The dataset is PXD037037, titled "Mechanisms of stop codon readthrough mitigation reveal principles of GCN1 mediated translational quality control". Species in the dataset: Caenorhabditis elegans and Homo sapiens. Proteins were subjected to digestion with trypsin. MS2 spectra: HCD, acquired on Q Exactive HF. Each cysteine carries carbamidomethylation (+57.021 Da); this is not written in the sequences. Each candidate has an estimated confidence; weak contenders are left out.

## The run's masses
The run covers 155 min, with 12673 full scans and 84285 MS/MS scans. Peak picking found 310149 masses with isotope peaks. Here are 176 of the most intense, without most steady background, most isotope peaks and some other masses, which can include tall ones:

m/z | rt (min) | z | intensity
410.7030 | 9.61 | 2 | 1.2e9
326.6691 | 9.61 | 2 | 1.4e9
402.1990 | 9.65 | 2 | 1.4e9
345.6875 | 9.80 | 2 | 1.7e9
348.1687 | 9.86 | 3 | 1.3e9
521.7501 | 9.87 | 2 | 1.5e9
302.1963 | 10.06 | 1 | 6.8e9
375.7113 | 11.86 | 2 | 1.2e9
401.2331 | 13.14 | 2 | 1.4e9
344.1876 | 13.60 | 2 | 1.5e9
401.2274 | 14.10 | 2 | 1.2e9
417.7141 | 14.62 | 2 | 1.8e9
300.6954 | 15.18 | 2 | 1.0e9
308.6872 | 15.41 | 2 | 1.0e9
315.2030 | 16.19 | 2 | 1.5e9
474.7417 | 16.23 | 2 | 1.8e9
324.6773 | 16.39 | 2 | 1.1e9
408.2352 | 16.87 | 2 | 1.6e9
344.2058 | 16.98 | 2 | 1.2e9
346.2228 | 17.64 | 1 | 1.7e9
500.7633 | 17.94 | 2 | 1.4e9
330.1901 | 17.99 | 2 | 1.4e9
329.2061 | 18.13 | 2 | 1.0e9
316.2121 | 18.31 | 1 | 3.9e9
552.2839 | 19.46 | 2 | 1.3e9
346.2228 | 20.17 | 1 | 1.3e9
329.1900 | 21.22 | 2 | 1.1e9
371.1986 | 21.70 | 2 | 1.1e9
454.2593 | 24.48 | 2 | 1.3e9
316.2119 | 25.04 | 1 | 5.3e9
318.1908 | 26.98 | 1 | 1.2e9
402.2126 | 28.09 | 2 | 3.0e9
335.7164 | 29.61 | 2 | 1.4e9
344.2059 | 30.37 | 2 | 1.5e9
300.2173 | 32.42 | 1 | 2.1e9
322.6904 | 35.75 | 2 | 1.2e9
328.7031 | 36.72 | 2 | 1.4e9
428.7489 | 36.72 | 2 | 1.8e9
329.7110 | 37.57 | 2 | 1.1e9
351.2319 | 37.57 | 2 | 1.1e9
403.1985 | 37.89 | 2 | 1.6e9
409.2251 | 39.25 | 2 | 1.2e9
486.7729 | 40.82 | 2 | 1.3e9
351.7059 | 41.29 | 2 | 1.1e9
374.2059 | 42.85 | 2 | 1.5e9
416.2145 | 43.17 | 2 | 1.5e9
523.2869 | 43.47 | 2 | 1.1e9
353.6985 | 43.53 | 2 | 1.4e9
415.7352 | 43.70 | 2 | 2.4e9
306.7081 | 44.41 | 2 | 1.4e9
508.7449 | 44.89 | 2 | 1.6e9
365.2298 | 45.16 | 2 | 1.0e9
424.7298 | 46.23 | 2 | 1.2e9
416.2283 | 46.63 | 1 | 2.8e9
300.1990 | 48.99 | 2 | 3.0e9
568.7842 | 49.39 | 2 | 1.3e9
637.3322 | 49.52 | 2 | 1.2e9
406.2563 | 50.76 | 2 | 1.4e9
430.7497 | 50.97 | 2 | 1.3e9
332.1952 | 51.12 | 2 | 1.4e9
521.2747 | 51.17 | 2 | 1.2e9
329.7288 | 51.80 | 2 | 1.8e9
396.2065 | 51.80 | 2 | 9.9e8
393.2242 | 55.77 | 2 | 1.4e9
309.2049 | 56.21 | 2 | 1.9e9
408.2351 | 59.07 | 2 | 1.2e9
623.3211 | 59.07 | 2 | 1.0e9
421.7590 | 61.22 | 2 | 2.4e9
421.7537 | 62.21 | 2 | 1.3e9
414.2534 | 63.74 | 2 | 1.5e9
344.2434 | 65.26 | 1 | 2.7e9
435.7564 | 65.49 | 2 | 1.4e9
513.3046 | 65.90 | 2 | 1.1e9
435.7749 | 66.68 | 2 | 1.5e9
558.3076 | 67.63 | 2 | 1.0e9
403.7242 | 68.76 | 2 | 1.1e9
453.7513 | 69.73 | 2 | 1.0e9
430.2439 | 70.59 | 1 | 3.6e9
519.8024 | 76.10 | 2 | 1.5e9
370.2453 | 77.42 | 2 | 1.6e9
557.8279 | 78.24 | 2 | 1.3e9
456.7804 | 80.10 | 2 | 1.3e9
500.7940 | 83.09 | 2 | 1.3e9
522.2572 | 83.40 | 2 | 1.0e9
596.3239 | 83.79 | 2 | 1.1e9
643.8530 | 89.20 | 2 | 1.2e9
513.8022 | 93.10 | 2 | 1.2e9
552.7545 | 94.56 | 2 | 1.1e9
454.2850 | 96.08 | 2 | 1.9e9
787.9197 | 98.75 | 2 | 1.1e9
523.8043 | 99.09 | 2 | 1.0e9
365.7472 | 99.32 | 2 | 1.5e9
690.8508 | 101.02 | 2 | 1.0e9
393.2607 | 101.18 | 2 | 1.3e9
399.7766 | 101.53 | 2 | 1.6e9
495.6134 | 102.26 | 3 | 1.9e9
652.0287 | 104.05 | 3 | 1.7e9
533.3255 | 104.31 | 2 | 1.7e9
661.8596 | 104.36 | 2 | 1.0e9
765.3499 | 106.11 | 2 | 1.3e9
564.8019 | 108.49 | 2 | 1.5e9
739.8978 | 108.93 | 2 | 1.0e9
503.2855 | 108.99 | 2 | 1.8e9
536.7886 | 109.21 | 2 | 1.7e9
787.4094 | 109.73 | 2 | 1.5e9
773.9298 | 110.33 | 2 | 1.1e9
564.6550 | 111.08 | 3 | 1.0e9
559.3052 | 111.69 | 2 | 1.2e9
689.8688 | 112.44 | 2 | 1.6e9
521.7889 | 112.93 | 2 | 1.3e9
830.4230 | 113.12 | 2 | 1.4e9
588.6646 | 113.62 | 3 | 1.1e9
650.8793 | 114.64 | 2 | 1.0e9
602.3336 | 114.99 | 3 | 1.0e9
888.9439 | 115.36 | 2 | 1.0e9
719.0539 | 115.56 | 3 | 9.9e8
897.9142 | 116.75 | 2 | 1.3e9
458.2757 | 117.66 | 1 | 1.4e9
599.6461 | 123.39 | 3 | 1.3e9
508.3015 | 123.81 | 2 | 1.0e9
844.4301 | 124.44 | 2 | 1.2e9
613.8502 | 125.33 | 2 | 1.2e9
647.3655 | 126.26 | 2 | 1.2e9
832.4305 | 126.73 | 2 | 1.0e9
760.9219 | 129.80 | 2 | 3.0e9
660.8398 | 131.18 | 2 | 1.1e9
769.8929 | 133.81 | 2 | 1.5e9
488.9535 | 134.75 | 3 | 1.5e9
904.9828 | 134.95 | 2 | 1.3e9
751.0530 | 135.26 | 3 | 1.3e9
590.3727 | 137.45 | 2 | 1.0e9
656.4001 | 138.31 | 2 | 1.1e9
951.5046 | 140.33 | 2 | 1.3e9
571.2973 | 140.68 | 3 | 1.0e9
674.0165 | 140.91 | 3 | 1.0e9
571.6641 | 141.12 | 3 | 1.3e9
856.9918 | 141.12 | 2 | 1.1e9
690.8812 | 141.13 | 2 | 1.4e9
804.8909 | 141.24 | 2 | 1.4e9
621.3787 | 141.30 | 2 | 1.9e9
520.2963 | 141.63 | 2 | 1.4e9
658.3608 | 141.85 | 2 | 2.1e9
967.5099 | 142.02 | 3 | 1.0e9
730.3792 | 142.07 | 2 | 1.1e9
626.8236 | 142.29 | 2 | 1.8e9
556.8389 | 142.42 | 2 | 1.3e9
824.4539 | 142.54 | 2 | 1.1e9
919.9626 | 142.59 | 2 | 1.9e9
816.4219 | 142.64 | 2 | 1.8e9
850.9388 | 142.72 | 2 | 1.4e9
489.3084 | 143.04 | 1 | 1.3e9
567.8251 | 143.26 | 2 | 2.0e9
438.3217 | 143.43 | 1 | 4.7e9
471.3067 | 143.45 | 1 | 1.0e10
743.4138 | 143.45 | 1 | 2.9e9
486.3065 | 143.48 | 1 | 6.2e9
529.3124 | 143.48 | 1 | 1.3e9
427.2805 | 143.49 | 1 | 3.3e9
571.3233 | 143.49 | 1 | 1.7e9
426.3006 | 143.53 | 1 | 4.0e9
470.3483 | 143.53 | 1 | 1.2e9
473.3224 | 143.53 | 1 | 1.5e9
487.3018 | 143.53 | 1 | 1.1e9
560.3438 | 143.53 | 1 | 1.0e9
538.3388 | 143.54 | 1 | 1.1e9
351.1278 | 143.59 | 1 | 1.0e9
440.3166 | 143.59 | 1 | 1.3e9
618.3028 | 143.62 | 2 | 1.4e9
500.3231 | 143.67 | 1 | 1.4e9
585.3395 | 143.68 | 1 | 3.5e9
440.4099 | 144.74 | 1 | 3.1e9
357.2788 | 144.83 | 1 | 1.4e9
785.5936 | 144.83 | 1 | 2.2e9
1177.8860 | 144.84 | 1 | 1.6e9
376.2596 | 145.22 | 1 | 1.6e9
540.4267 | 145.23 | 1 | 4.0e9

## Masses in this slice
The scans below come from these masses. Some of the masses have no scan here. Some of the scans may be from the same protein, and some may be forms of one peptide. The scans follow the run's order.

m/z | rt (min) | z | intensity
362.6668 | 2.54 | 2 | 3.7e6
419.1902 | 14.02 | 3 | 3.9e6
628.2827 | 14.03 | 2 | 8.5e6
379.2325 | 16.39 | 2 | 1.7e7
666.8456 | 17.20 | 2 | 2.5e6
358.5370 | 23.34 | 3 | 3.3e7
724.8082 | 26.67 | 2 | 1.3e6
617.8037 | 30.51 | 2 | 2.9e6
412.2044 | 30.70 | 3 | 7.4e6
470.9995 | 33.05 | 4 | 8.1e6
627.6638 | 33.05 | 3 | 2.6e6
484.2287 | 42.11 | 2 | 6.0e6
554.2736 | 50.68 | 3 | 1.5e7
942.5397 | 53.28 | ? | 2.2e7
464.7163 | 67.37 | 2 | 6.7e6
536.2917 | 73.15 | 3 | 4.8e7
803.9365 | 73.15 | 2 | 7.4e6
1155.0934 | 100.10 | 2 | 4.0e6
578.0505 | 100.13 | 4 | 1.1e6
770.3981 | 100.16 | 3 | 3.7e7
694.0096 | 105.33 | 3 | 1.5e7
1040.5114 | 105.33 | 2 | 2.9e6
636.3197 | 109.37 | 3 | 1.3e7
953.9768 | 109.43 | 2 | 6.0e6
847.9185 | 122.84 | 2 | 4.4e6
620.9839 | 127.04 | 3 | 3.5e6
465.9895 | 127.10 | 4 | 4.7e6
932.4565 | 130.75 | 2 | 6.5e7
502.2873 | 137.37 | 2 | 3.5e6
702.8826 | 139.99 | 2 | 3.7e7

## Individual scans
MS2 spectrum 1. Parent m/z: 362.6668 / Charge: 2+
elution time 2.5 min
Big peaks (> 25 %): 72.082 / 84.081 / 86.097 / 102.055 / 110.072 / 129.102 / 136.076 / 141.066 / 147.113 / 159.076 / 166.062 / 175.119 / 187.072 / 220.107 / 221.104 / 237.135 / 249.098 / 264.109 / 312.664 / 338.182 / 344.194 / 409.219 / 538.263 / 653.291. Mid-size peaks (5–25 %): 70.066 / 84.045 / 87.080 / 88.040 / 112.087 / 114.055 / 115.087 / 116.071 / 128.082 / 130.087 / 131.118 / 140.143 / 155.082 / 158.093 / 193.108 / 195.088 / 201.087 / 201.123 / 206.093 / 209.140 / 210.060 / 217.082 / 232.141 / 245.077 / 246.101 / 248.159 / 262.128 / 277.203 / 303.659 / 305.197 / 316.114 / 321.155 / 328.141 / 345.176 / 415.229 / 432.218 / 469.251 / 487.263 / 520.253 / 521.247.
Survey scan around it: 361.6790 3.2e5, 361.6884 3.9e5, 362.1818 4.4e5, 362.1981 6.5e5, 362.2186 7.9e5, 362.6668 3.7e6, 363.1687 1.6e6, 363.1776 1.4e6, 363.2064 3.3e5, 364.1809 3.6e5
What each peak is: -
Best match: unassigned

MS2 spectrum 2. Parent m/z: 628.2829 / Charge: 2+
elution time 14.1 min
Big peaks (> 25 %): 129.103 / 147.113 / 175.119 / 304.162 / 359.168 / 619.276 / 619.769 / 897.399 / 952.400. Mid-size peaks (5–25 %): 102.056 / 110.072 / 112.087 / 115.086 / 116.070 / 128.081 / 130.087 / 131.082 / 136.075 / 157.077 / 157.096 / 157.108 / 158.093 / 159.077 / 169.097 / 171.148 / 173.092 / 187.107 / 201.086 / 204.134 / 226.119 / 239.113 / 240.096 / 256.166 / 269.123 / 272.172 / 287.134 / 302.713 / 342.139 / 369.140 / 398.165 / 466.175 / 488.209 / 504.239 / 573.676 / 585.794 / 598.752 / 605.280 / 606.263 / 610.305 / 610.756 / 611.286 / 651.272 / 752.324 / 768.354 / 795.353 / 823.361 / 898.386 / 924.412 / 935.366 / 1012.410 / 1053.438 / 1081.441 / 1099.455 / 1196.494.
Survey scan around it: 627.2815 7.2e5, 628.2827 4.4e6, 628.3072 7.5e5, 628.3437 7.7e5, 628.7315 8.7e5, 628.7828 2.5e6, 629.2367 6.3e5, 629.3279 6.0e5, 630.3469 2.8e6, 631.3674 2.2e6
What each peak is:
175.119: y1
304.162: y2
504.239: y4
605.280: y5
768.354: y6
897.399: y7
1012.410: y8
1099.455: y9
359.168: b3
488.209: b4
651.272: b5
752.324: b6
823.361: b7
952.400: b8
1081.441: b9
157.108: y1-H2O
158.093: y1-NH3
287.134: y2-NH3
342.139: b3-NH3
935.366: b8-NH3
924.412: a8
619.276: precursor-H2O++
619.769: precursor-NH3++
173.092: int TA
201.086: int AE
102.056: immonium E
112.087: immonium R-NH3
136.075: immonium Y
Best match: RSDEYTAEER 99%

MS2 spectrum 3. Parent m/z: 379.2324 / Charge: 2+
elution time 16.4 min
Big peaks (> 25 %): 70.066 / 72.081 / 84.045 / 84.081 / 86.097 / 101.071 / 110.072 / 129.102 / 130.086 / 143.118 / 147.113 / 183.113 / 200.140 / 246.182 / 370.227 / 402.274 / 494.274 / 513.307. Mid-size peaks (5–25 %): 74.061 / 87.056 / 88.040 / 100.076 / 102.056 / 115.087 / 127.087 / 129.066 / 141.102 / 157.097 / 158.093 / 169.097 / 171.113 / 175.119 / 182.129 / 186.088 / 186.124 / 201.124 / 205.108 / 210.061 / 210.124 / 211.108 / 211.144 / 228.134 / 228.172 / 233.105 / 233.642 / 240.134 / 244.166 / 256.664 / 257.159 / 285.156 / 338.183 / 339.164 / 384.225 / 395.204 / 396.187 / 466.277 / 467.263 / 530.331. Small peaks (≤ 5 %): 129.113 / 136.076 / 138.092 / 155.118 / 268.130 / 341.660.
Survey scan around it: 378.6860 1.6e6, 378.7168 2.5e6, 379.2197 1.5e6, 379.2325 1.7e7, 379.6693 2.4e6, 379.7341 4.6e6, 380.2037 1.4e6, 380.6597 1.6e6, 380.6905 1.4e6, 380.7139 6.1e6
What each peak is:
147.113: y1
246.182: y2
402.274: y4
530.331: y5
228.134: b2
129.102: y1-H2O
130.086: y1-NH3
228.172: y2-H2O
513.307: y5-NH3
257.159: y5-NH3++
210.124: b2-H2O
211.108: b2-NH3
338.183: b3-H2O
339.164: b3-NH3
395.204: b4-H2O
396.187: b4-NH3
494.274: b5-H2O
101.071: a1
200.140: a2
370.227: precursor-H2O++
157.097: int GV
158.093: int QG-CO
186.088: int QG
285.156: int VQG
384.225: int VQGV
72.081: immonium V
84.045: immonium Q-NH3
84.081: immonium K-NH3
Best match: QVQGVVK 80%

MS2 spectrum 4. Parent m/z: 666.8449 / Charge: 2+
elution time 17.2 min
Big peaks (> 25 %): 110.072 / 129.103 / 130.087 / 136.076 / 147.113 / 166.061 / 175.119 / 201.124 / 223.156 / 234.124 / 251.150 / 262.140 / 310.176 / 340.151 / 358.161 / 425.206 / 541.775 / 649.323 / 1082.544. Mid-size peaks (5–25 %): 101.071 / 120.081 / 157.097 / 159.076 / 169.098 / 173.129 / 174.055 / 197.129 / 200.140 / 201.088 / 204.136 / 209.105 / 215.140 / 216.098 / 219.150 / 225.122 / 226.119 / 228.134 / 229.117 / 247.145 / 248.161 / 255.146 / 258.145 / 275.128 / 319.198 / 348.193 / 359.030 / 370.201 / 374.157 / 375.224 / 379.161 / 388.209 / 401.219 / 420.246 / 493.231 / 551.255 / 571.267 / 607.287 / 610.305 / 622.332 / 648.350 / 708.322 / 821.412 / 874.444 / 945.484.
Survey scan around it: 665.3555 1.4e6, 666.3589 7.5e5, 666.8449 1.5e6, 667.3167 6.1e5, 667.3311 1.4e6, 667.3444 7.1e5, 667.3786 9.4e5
What each peak is:
147.113: y1
262.140: y2
375.224: y3
874.444: y7
945.484: y8
1082.544: y9
541.775: y9++
610.305: y10++
251.150: b2
388.209: b3
821.412: b7
129.103: y1-H2O
130.087: y1-NH3
370.201: b3-H2O
223.156: a2
493.231: int HHAF
110.072: immonium H
120.081: immonium F
Best match: LHHAFTNHIDK 99%

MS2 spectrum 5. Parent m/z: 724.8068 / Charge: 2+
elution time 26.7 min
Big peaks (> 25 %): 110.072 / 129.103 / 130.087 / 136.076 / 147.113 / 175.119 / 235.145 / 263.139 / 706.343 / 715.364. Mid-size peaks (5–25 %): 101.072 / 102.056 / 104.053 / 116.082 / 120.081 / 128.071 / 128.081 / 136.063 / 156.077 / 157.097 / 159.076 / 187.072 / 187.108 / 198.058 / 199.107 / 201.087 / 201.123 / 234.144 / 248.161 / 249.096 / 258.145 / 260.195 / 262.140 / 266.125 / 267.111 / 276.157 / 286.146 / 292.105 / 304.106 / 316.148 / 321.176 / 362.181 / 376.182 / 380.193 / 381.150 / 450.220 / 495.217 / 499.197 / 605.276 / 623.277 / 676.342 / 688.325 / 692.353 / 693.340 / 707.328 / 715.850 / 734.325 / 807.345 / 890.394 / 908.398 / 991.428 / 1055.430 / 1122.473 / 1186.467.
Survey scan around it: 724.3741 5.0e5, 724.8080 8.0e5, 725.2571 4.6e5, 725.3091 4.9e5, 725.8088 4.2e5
What each peak is:
147.113: y1
234.144: y2
321.176: y3
450.220: y4
807.345: y7
908.398: y8
1055.430: y9
1186.467: y10
263.139: b2
129.103: y1-H2O
130.087: y1-NH3
890.394: y8-H2O
991.428: y9-CH4SO
1122.473: y10-CH4SO
235.145: a2
102.056: immonium E
104.053: immonium M
136.076: immonium Y
Best match: VYMM[+15.9949]TNNEESSK 99%

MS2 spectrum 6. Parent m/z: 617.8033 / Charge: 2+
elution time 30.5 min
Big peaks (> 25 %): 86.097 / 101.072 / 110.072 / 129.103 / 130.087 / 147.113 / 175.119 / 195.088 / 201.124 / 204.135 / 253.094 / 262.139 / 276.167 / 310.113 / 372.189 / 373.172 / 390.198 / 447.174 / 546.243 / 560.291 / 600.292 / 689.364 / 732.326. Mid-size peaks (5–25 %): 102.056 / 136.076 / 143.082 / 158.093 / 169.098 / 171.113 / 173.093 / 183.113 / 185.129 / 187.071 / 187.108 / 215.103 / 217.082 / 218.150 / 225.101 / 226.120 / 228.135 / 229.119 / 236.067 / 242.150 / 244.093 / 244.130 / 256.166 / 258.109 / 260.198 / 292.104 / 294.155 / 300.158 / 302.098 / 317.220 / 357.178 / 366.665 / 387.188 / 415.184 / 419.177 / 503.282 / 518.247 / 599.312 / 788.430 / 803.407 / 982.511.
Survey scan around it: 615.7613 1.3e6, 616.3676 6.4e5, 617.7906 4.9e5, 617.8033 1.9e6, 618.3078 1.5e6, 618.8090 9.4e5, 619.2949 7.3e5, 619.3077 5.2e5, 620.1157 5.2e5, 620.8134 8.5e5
What each peak is:
147.113: y1
262.139: y2
390.198: y3
503.282: y4
689.364: y5
788.430: y6
982.511: y8
560.291: y9++
253.094: b2
310.113: b3
447.174: b4
546.243: b5
732.326: b6
366.665: b6++
129.103: y1-H2O
130.087: y1-NH3
244.130: y2-H2O
372.189: y3-H2O
373.172: y3-NH3
292.104: b3-H2O
225.101: a2
419.177: a4
518.247: a5
195.088: int HG
242.150: int IQ
244.093: int QD
294.155: int GHV
357.178: int IQD
86.097: immonium L/I
101.072: immonium Q
110.072: immonium H
Best match: DHGHVWIQDK 99%

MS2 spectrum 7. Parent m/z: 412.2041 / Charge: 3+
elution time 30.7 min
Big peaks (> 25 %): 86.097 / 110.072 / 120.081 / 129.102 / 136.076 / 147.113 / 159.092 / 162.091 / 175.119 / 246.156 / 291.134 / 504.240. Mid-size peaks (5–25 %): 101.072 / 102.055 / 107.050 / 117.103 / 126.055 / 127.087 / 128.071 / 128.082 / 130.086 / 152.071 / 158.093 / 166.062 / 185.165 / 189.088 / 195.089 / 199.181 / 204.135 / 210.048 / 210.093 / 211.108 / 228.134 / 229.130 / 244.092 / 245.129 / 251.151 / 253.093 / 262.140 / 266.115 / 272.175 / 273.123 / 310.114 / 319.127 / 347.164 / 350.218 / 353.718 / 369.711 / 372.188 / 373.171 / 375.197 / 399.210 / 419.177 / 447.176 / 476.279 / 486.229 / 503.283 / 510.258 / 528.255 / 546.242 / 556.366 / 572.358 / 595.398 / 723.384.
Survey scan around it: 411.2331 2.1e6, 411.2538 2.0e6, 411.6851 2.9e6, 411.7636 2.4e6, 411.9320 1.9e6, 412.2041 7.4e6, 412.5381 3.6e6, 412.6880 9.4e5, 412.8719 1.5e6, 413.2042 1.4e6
Same neutral mass as scan 6, in a different charge state and at about the same time. Recurring here: scan 6's b2, b3, b4, b5, y1, y2 and y4.
What each peak is:
147.113: y1
262.140: y2
503.283: y4
253.093: b2
310.114: b3
447.176: b4
546.242: b5
129.102: y1-H2O
130.086: y1-NH3
372.188: y3-H2O
373.171: y3-NH3
419.177: a4
86.097: immonium L/I
101.072: immonium Q
110.072: immonium H
159.092: immonium W
Best match: DHGHVWIQDK 99%

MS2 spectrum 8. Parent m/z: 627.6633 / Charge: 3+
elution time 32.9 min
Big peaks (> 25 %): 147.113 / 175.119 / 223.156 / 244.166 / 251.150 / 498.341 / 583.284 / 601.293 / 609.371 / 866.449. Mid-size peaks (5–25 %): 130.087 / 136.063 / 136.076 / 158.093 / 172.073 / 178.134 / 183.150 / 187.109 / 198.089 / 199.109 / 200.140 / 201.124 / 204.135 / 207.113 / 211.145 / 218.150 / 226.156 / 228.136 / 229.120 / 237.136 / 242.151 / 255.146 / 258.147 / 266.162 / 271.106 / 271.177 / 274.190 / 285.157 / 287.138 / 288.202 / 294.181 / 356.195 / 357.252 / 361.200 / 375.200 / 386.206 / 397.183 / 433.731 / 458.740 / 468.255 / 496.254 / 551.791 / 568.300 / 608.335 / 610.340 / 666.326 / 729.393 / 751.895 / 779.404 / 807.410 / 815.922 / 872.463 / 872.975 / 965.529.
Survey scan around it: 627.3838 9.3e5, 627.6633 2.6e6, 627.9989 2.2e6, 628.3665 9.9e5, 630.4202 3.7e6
What each peak is:
175.119: y1
375.200: y3
601.293: y5
729.393: y6
866.449: y7
433.731: y7++
965.529: y8
551.791: y9++
608.335: y10++
751.895: y13++
815.922: y14++
872.463: y15++
251.150: b2
666.326: b6
779.404: b7
458.740: b8++
158.093: y1-NH3
287.138: y2-NH3
583.284: y5-H2O
356.195: y6-H2O++
807.410: y14-NH3++
361.200: b3-H2O
223.156: a2
201.124: int DL-CO
226.156: int KP
229.120: int DL
237.136: int HV
242.151: int LQ
266.162: int HK
Best match: HLQTADLHVHKPEAER 99%

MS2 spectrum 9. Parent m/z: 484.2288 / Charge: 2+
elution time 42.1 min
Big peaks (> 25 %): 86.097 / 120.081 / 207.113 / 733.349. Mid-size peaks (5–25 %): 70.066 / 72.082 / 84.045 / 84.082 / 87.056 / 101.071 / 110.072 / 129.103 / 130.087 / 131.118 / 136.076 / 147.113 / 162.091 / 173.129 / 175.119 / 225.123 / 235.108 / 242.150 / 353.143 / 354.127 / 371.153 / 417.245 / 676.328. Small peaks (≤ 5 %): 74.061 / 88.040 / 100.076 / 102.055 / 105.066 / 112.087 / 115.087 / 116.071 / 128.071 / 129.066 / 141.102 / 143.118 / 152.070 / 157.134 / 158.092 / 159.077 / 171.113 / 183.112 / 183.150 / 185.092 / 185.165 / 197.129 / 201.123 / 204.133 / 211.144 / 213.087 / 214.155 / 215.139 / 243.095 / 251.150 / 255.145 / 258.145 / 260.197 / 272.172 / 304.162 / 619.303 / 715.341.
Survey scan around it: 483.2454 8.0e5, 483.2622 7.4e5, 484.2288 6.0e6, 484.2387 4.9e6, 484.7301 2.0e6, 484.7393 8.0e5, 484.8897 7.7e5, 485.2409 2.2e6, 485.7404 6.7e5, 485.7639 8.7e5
What each peak is:
175.119: y1
304.162: y2
417.245: y3
619.303: y5
676.328: y6
733.349: y7
235.108: b2
158.092: y1-NH3
715.341: y7-H2O
207.113: a2
84.045: immonium E-H2O
86.097: immonium L/I
88.040: immonium D
102.055: immonium E
112.087: immonium R-NH3
120.081: immonium F
Best match: SFGGSDLER 99%

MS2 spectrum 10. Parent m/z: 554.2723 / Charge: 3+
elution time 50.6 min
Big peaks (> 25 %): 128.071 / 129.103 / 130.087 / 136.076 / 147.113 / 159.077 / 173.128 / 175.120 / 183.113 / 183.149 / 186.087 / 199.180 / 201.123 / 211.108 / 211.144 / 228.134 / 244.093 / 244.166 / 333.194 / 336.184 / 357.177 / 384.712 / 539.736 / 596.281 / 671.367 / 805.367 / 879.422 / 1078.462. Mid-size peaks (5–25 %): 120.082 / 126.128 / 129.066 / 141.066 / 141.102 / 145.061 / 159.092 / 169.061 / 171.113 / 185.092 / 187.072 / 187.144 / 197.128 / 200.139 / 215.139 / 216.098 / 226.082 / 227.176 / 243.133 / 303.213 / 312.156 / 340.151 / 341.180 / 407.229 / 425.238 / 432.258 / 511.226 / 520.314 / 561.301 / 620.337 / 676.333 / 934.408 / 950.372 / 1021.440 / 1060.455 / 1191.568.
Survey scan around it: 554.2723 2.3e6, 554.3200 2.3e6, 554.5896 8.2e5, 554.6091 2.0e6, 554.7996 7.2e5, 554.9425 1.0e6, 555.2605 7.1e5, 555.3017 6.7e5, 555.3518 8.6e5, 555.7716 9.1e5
What each peak is:
147.113: y1
303.213: y2
432.258: y3
561.301: y4
676.333: y5
805.367: y6
934.408: y7
1021.440: y8
511.226: y8++
1078.462: y9
539.736: y9++
1191.568: y10
596.281: y10++
228.134: b2
357.177: b3
129.103: y1-H2O
130.087: y1-NH3
1060.455: y9-H2O
211.108: b2-NH3
340.151: b3-NH3
200.139: a2
Best match: INELIGSEEDEERK 99%

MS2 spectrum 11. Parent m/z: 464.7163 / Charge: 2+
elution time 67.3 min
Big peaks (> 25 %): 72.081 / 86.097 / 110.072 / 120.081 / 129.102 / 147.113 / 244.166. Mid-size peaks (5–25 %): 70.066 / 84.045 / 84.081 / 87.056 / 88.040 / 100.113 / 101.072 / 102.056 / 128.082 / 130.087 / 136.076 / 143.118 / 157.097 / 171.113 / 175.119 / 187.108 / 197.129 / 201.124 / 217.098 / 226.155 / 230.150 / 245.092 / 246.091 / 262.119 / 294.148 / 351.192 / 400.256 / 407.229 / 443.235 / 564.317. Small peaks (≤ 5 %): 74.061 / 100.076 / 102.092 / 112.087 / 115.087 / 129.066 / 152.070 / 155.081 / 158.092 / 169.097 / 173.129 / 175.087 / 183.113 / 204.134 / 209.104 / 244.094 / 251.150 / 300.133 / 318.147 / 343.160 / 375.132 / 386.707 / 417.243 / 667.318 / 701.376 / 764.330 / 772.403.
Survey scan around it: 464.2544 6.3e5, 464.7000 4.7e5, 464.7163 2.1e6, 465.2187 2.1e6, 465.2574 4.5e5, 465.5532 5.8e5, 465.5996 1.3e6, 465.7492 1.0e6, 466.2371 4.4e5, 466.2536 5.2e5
What each peak is:
147.113: y1
244.166: y2
407.229: y3
667.318: y5
262.119: b2
129.102: y1-H2O
130.087: y1-NH3
226.155: y2-H2O
764.330: y6-NH3
245.092: b2-NH3
375.132: int NME
70.066: immonium P
84.045: immonium E-H2O
84.081: immonium K-NH3
87.056: immonium N
102.056: immonium E
120.081: immonium F
136.076: immonium Y
Best match: FNMEYPK 95%

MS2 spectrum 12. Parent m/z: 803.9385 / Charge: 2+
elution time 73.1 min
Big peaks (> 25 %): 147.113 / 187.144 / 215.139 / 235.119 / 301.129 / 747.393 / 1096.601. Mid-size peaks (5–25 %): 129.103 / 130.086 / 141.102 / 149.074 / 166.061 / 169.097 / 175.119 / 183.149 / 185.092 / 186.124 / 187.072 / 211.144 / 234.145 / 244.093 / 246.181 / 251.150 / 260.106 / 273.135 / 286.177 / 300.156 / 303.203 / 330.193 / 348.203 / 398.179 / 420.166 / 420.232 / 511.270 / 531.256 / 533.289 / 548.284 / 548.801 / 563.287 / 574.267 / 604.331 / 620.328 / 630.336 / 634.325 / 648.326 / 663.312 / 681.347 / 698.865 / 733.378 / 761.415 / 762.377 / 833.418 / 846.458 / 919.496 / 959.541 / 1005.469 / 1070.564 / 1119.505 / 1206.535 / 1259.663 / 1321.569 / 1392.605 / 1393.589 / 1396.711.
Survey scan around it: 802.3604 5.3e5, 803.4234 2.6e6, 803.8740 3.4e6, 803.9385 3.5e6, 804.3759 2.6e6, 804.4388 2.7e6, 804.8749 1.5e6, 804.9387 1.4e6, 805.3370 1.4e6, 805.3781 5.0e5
What each peak is:
147.113: y1
246.181: y2
303.203: y3
533.289: y5
604.331: y6
733.378: y7
846.458: y8
959.541: y9
1096.601: y10
548.801: y10++
1259.663: y11
630.336: y11++
1396.711: y12
698.865: y12++
747.393: y13++
211.144: b2
348.203: b3
511.270: b4
648.326: b5
761.415: b6
681.347: b12++
129.103: y1-H2O
130.086: y1-NH3
286.177: y3-NH3
330.193: b3-H2O
183.149: a2
620.328: a5
398.179: int PHY
Best match: IPHYHLIEATEGVK 99%

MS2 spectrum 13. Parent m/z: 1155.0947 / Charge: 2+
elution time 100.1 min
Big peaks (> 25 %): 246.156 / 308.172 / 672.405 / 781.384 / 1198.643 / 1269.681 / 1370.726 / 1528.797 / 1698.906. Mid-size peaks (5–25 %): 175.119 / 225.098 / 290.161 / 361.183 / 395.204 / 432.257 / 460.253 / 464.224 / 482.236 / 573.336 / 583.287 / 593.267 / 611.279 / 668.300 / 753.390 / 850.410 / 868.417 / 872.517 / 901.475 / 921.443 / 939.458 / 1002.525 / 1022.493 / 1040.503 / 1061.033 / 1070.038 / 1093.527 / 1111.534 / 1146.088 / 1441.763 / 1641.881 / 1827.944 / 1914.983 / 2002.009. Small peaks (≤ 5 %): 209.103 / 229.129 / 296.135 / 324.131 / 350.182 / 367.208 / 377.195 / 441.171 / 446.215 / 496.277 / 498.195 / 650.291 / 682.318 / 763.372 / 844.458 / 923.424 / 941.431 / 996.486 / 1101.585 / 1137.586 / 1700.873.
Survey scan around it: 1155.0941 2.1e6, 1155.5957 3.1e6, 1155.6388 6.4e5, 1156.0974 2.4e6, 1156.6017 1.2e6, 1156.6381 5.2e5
What each peak is:
175.119: y1
246.156: y2
361.183: y3
460.253: y4
573.336: y5
672.405: y6
844.458: y8
901.475: y9
1002.525: y10
1101.585: y11
1198.643: y12
1269.681: y13
1370.726: y14
1441.763: y15
1528.797: y16
1641.881: y17
1698.906: y18
1827.944: y19
1914.983: y20
2002.009: y21
1070.038: y22++
308.172: b3
395.204: b4
482.236: b5
611.279: b6
668.300: b7
781.384: b8
868.417: b9
939.458: b10
1040.503: b11
1111.534: b12
229.129: y2-NH3
1061.033: y22-H2O++
290.161: b3-H2O
377.195: b4-H2O
464.224: b5-H2O
593.267: b6-H2O
650.291: b7-H2O
763.372: b8-H2O
850.410: b9-H2O
921.443: b10-H2O
1022.493: b11-H2O
1093.527: b12-H2O
367.208: a4
583.287: a6
753.390: a8
1146.088: precursor-H2O++
209.103: int AH
225.098: int HS
296.135: int AHS
441.171: int HSSE
Best match: VAHSSEGLSATAPVTGGDVLVDAR 99%

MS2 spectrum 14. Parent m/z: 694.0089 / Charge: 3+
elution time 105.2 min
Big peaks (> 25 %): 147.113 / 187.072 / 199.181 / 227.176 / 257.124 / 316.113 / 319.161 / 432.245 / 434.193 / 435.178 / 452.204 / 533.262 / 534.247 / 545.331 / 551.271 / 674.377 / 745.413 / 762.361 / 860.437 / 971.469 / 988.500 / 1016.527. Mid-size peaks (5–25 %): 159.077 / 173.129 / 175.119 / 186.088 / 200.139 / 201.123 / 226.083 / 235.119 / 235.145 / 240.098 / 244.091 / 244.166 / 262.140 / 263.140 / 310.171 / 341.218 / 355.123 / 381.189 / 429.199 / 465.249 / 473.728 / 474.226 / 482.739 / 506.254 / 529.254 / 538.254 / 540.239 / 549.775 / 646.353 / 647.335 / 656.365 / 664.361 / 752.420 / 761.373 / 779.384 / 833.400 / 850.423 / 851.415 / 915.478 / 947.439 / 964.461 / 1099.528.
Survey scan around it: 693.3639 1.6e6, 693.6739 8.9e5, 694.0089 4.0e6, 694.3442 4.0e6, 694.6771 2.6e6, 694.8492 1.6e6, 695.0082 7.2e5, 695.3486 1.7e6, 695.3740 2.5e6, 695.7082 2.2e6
What each peak is:
147.113: y1
262.140: y2
319.161: y3
432.245: y4
545.331: y5
674.377: y6
745.413: y7
860.437: y8
988.500: y9
452.204: b3
551.271: b4
664.361: b5
779.384: b6
850.423: b7
964.461: b8
482.739: b8++
656.365: y6-H2O
971.469: y9-NH3
1099.528: y10-NH3
549.775: y10-H2O++
434.193: b3-H2O
435.178: b3-NH3
533.262: b4-H2O
534.247: b4-NH3
646.353: b5-H2O
647.335: b5-NH3
761.373: b6-H2O
762.361: b6-NH3
381.189: b6-H2O++
833.400: b7-NH3
947.439: b8-NH3
473.728: b8-H2O++
474.226: b8-NH3++
538.254: b9-NH3++
159.077: int DA-CO
186.088: int AN
187.072: int DA
199.181: int LL-CO
227.176: int LL
244.091: int QD
257.124: int QQ
316.113: int DAE
429.199: int DAEL
465.249: int HVID
Best match: QWHVIDANQQDAELLGDK 99%

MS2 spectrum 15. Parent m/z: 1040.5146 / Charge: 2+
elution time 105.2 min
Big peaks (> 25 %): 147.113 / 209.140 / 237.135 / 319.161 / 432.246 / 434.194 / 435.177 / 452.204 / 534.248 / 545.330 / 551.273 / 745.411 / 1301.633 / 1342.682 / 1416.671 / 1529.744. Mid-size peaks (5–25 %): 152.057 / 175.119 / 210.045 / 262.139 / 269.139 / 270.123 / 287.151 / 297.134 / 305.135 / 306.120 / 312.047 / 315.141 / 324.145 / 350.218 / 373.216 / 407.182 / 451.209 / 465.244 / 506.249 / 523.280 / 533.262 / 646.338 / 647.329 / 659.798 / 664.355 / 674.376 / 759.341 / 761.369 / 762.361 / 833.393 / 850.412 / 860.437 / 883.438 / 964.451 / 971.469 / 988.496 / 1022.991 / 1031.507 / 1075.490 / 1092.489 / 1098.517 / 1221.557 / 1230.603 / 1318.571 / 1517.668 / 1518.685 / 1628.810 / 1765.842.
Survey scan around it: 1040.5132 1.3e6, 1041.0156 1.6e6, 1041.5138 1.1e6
Same neutral mass as scan 14, at another charge and at about the same time. Recurring here: that scan's y2, y3, y4, y5, y6, y7, y8 and y9.
What each peak is:
147.113: y1
262.139: y2
319.161: y3
432.246: y4
545.330: y5
674.376: y6
745.411: y7
860.437: y8
988.496: y9
1230.603: y11
1301.633: y12
1416.671: y13
1529.744: y14
1628.810: y15
883.438: y16++
452.204: b3
551.273: b4
664.355: b5
850.412: b7
971.469: y9-NH3
297.134: b2-H2O
434.194: b3-H2O
435.177: b3-NH3
533.262: b4-H2O
534.248: b4-NH3
647.329: b5-NH3
761.369: b6-H2O
762.361: b6-NH3
833.393: b7-NH3
1075.490: b9-NH3
1318.571: b11-NH3
659.798: b11-NH3++
1517.668: b13-H2O
759.341: b13-H2O++
287.151: a2
523.280: a4
1031.507: precursor-H2O++
209.140: int HV-CO
237.135: int HV
324.145: int WH
350.218: int HVI
465.244: int HVID
Best match: QWHVIDANQQDAELLGDK 99%

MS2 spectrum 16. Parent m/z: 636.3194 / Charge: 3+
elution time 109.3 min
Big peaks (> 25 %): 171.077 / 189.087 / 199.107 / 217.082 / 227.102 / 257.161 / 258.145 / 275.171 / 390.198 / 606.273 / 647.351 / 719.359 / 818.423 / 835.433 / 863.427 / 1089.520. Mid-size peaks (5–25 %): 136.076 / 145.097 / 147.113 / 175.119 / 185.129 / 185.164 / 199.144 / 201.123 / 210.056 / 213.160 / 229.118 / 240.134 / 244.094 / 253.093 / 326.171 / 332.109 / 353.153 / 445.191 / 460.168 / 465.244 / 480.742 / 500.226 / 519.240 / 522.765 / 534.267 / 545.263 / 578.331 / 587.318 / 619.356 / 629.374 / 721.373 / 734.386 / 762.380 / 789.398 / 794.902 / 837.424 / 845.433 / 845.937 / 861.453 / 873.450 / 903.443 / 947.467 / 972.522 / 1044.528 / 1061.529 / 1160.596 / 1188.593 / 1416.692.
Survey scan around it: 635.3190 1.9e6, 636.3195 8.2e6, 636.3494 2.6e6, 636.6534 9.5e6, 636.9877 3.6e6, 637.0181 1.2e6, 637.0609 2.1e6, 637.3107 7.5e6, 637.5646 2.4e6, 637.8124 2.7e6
What each peak is:
147.113: y1
275.171: y2
390.198: y3
519.240: y4
606.273: y5
719.359: y6
818.423: y7
947.467: y8
1044.528: y9
522.765: y9++
789.398: y13++
845.937: y14++
903.443: y15++
217.082: b2
587.318: b5
734.386: b6
863.427: b7
480.742: b8++
1089.520: b9
545.263: b9++
1188.593: b10
257.161: y2-H2O
258.145: y2-NH3
837.424: y14-NH3++
189.087: a2
835.433: a7
1061.529: a9
1160.596: a10
185.164: int VL-CO
199.107: int EP-CO
201.123: int LS
213.160: int VL
227.102: int EP
229.118: int DL
244.094: int DQ
326.171: int PEV
332.109: int SED
445.191: int LSED
460.168: int SEDQ
534.267: int TRFE
Best match: TDLTRFEPEVLSEDQK 99%

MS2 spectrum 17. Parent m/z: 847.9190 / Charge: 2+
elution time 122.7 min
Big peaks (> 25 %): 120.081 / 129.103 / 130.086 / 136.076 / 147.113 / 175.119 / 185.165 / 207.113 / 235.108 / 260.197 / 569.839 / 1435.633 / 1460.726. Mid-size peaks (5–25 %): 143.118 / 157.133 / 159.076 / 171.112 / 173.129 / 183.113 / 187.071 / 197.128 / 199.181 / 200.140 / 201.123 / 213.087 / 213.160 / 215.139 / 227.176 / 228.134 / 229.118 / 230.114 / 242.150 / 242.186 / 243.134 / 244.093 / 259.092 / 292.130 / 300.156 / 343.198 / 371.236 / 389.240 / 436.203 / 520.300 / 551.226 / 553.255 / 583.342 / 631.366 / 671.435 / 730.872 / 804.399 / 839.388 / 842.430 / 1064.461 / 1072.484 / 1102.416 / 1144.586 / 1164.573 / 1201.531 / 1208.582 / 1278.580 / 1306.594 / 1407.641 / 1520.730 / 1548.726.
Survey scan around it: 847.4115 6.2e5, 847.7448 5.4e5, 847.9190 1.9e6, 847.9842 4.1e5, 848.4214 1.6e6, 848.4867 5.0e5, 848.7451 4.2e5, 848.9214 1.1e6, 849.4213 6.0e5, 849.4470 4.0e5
What each peak is:
147.113: y1
260.197: y2
389.240: y3
631.366: y5
1460.726: y13
730.872: y13++
804.399: y14++
235.108: b2
292.130: b3
1064.461: b10
1306.594: b12
1435.633: b13
1548.726: b14
129.103: y1-H2O
130.086: y1-NH3
242.186: y2-H2O
207.113: a2
1407.641: a13
1520.730: a14
201.123: int DL-CO
215.139: int LE-CO
229.118: int DL
243.134: int LE
259.092: int EE
120.081: immonium F
Best match: SFGGSDLERDLEEIK 99%

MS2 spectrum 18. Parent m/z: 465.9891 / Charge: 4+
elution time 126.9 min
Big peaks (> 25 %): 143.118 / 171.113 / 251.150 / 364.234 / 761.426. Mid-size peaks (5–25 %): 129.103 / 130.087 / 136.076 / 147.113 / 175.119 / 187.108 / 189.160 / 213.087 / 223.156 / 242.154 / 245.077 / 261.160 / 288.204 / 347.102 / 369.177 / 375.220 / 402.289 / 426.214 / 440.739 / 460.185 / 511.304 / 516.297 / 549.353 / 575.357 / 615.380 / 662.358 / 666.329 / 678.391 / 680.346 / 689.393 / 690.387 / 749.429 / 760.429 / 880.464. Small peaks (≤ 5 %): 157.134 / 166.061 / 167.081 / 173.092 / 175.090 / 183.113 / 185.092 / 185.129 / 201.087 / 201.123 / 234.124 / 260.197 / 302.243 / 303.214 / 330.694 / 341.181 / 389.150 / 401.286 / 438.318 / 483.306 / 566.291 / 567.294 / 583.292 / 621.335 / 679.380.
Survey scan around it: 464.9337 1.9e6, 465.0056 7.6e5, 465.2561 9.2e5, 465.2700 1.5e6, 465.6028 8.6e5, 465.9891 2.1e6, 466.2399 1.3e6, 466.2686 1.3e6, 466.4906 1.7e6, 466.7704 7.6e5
What each peak is:
147.113: y1
303.214: y2
402.289: y3
549.353: y4
678.391: y5
749.429: y6
375.220: y6++
880.464: y7
440.739: y7++
583.292: y14+++
251.150: b2
364.234: b3
511.304: b4
129.103: y1-H2O
130.087: y1-NH3
330.694: y5-H2O++
223.156: a2
483.306: a4
Best match: LHLFPDEEMAEFVRK 99%

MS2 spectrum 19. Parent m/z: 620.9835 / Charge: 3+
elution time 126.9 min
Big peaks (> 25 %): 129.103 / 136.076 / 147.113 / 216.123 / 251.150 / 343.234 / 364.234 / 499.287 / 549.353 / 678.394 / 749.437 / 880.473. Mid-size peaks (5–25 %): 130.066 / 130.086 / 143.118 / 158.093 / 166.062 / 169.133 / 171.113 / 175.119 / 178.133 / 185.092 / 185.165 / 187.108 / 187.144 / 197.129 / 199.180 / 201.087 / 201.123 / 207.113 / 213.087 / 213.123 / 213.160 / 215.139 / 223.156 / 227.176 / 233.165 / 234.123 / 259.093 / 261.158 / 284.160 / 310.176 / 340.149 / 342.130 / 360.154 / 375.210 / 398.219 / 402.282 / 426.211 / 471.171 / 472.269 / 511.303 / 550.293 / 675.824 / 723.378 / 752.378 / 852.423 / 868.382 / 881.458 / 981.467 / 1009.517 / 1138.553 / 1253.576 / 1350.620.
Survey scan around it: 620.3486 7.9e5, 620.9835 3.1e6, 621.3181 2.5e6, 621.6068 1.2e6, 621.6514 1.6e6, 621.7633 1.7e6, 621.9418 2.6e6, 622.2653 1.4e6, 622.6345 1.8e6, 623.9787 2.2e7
Same neutral mass as scan 18, at another charge and at about the same time. Recurring here: that scan's b3, b4, y1, y3, y4, y5, y6 and y7.
What each peak is:
147.113: y1
402.282: y3
549.353: y4
678.394: y5
749.437: y6
880.473: y7
1009.517: y8
1138.553: y9
1253.576: y10
1350.620: y11
675.824: y11++
251.150: b2
364.234: b3
511.303: b4
723.378: b6
852.423: b7
981.467: b8
129.103: y1-H2O
130.086: y1-NH3
223.156: a2
342.130: int PDE
360.154: int FPD
398.219: int HLF
471.171: int PDEE
Best match: LHLFPDEEMAEFVRK 99%

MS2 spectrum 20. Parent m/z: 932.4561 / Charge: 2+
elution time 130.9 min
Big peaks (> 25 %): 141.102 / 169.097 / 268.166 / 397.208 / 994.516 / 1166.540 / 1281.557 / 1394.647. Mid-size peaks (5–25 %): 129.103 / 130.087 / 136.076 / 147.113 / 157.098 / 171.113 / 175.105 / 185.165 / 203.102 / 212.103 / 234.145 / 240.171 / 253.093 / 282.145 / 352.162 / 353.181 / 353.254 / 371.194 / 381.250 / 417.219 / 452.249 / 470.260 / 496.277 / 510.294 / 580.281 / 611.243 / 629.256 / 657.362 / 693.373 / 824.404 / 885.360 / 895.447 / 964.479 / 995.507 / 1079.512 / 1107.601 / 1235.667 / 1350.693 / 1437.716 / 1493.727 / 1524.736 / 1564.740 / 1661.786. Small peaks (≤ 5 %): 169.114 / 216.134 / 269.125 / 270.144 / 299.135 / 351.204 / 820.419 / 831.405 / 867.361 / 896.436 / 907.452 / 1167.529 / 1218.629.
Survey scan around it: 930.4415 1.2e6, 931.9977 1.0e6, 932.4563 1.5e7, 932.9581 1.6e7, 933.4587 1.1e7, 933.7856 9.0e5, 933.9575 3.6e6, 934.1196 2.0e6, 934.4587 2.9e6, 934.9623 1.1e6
What each peak is:
417.219: y3
580.281: y4
693.373: y5
824.404: y6
895.447: y7
994.516: y8
1107.601: y9
1235.667: y10
1350.693: y11
1437.716: y12
1524.736: y13
629.256: b7
1218.629: y10-NH3
611.243: b7-H2O
136.076: immonium Y
Best match: AGPNSSDQIVAMLYQNR 99%

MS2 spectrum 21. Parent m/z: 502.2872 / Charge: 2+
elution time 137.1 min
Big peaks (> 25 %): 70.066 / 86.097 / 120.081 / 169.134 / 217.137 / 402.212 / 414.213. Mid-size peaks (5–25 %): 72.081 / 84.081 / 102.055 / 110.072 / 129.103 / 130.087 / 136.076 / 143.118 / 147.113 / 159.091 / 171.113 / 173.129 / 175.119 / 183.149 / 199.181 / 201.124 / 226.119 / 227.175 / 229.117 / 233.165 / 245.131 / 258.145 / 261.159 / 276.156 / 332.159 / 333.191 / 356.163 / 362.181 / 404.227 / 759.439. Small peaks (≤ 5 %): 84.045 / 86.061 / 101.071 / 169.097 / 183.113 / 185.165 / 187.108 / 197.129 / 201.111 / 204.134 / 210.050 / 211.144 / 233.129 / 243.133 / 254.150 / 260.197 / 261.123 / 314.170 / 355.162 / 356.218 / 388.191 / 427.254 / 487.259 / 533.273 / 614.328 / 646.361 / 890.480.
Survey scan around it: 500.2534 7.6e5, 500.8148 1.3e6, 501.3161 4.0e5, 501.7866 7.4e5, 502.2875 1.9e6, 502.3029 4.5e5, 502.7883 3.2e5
What each peak is:
147.113: y1
333.191: y2
404.227: y3
533.273: y4
646.361: y5
759.439: y6
890.480: y7
245.131: b2
129.103: y1-H2O
130.087: y1-NH3
217.137: a2
314.170: int LEA
356.218: int LLE
427.254: int LLEA
487.259: int MLLE
84.045: immonium E-H2O
84.081: immonium K-NH3
86.097: immonium L/I
102.055: immonium E
159.091: immonium W
Best match: LMLLEAWK 99%

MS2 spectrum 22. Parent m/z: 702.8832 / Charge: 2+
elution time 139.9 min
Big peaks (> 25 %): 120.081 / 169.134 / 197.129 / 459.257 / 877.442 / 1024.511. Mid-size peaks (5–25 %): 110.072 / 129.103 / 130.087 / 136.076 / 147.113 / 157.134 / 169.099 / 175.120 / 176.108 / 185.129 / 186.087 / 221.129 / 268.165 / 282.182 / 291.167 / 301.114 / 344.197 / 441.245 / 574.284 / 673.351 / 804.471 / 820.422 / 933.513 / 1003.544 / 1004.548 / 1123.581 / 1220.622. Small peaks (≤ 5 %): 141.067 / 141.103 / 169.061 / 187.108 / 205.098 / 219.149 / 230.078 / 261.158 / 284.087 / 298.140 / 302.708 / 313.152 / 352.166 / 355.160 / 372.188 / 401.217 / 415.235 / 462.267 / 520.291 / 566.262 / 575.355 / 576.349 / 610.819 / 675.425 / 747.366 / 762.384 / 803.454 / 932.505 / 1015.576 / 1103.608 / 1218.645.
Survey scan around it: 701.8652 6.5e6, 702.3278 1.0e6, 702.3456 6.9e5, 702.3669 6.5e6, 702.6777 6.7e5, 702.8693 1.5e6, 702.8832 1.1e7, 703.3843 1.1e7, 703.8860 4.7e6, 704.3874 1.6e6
What each peak is:
147.113: y1
291.167: y3
459.257: y5
574.284: y6
673.351: y7
820.422: y8
877.442: y9
1024.511: y10
1123.581: y11
1220.622: y12
610.819: y12++
185.129: b2
282.182: b3
129.103: y1-H2O
130.087: y1-NH3
344.197: y4-H2O
441.245: y5-H2O
157.134: a2
141.103: int AP-CO
169.099: int AP
169.134: int PV-CO
197.129: int PV
205.098: int FG
268.165: int APV
313.152: int PAGS
352.166: int FGF
401.217: int PVFG
415.235: int APVF
120.081: immonium F
Best match: IAPVFGFVDPAGSK 99%
Apparently also in the isolation window: ANDVAEEVLSSIR/2 at m/z 701.87, with y1 175.120, b2 186.087, b3 301.114, y4 462.267, y5 575.355, y8 932.505, y9 1003.544

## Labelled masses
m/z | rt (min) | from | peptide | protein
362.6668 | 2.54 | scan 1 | unknown | -
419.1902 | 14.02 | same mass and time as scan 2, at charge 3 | RSDEYTAEER | mrpl-13
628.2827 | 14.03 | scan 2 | RSDEYTAEER | mrpl-13
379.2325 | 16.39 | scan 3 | QVQGVVK (uncertain) | mrpl-13, if the peptide is right
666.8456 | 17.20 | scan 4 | LHHAFTNHIDK | fat-1
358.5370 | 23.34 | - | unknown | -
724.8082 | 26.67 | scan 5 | VYMM[+15.9949]TNNEESSK | tomm-70
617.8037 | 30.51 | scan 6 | DHGHVWIQDK | fat-1
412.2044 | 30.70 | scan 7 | DHGHVWIQDK | fat-1
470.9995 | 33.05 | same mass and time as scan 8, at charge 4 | HLQTADLHVHKPEAER | tomm-70
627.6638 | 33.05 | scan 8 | HLQTADLHVHKPEAER | tomm-70
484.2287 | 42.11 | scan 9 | SFGGSDLER | tomm-70
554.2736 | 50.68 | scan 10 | INELIGSEEDEERK | tomm-70
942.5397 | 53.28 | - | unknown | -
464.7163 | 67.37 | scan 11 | FNMEYPK | mrpl-13
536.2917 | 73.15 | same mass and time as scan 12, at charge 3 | IPHYHLIEATEGVK | fat-1
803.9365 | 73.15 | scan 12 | IPHYHLIEATEGVK | fat-1
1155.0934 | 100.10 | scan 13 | VAHSSEGLSATAPVTGGDVLVDAR | fat-1
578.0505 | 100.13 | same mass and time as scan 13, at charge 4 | VAHSSEGLSATAPVTGGDVLVDAR | fat-1
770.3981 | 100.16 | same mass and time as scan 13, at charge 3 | VAHSSEGLSATAPVTGGDVLVDAR | fat-1
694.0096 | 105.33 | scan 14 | QWHVIDANQQDAELLGDK | mrpl-13
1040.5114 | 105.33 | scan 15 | QWHVIDANQQDAELLGDK | mrpl-13
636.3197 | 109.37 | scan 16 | TDLTRFEPEVLSEDQK | tomm-70
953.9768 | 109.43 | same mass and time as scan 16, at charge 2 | TDLTRFEPEVLSEDQK | tomm-70
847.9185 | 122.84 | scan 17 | SFGGSDLERDLEEIK | tomm-70
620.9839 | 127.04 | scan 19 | LHLFPDEEMAEFVRK | mrpl-13
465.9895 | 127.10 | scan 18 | LHLFPDEEMAEFVRK | mrpl-13
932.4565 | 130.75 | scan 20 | AGPNSSDQIVAMLYQNR | tomm-70
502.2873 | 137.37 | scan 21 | LMLLEAWK | syf-3
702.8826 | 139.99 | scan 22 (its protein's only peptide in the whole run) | IAPVFGFVDPAGSK | ssp-9 (rests on one peptide)

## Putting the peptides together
- Scans 2, 11, 14, 15, 18 and 19: 4 peptides of Ribosomal protein L13 (mrpl-13, Q95QL2). These scans cover residues 22-39, 84-90, 130-144 and 159-168 of its 205 residues. Scan 3 may belong here too.
- Scans 4, 6, 7, 12 and 13: 4 peptides of Omega-3 fatty acid desaturase fat-1 (fat-1, Q9NEQ0). These scans cover residues 2-25, 161-181 and 333-346 of its 402 residues.
- Scans 5, 8, 9, 10, 16, 17 and 20: 7 peptides of Mitochondrial import receptor subunit tomm-70 (tomm-70, Q02335). These scans cover residues 34-48, 74-90, 208-223, 281-294, 441-452 and 471-486 of its 569 residues.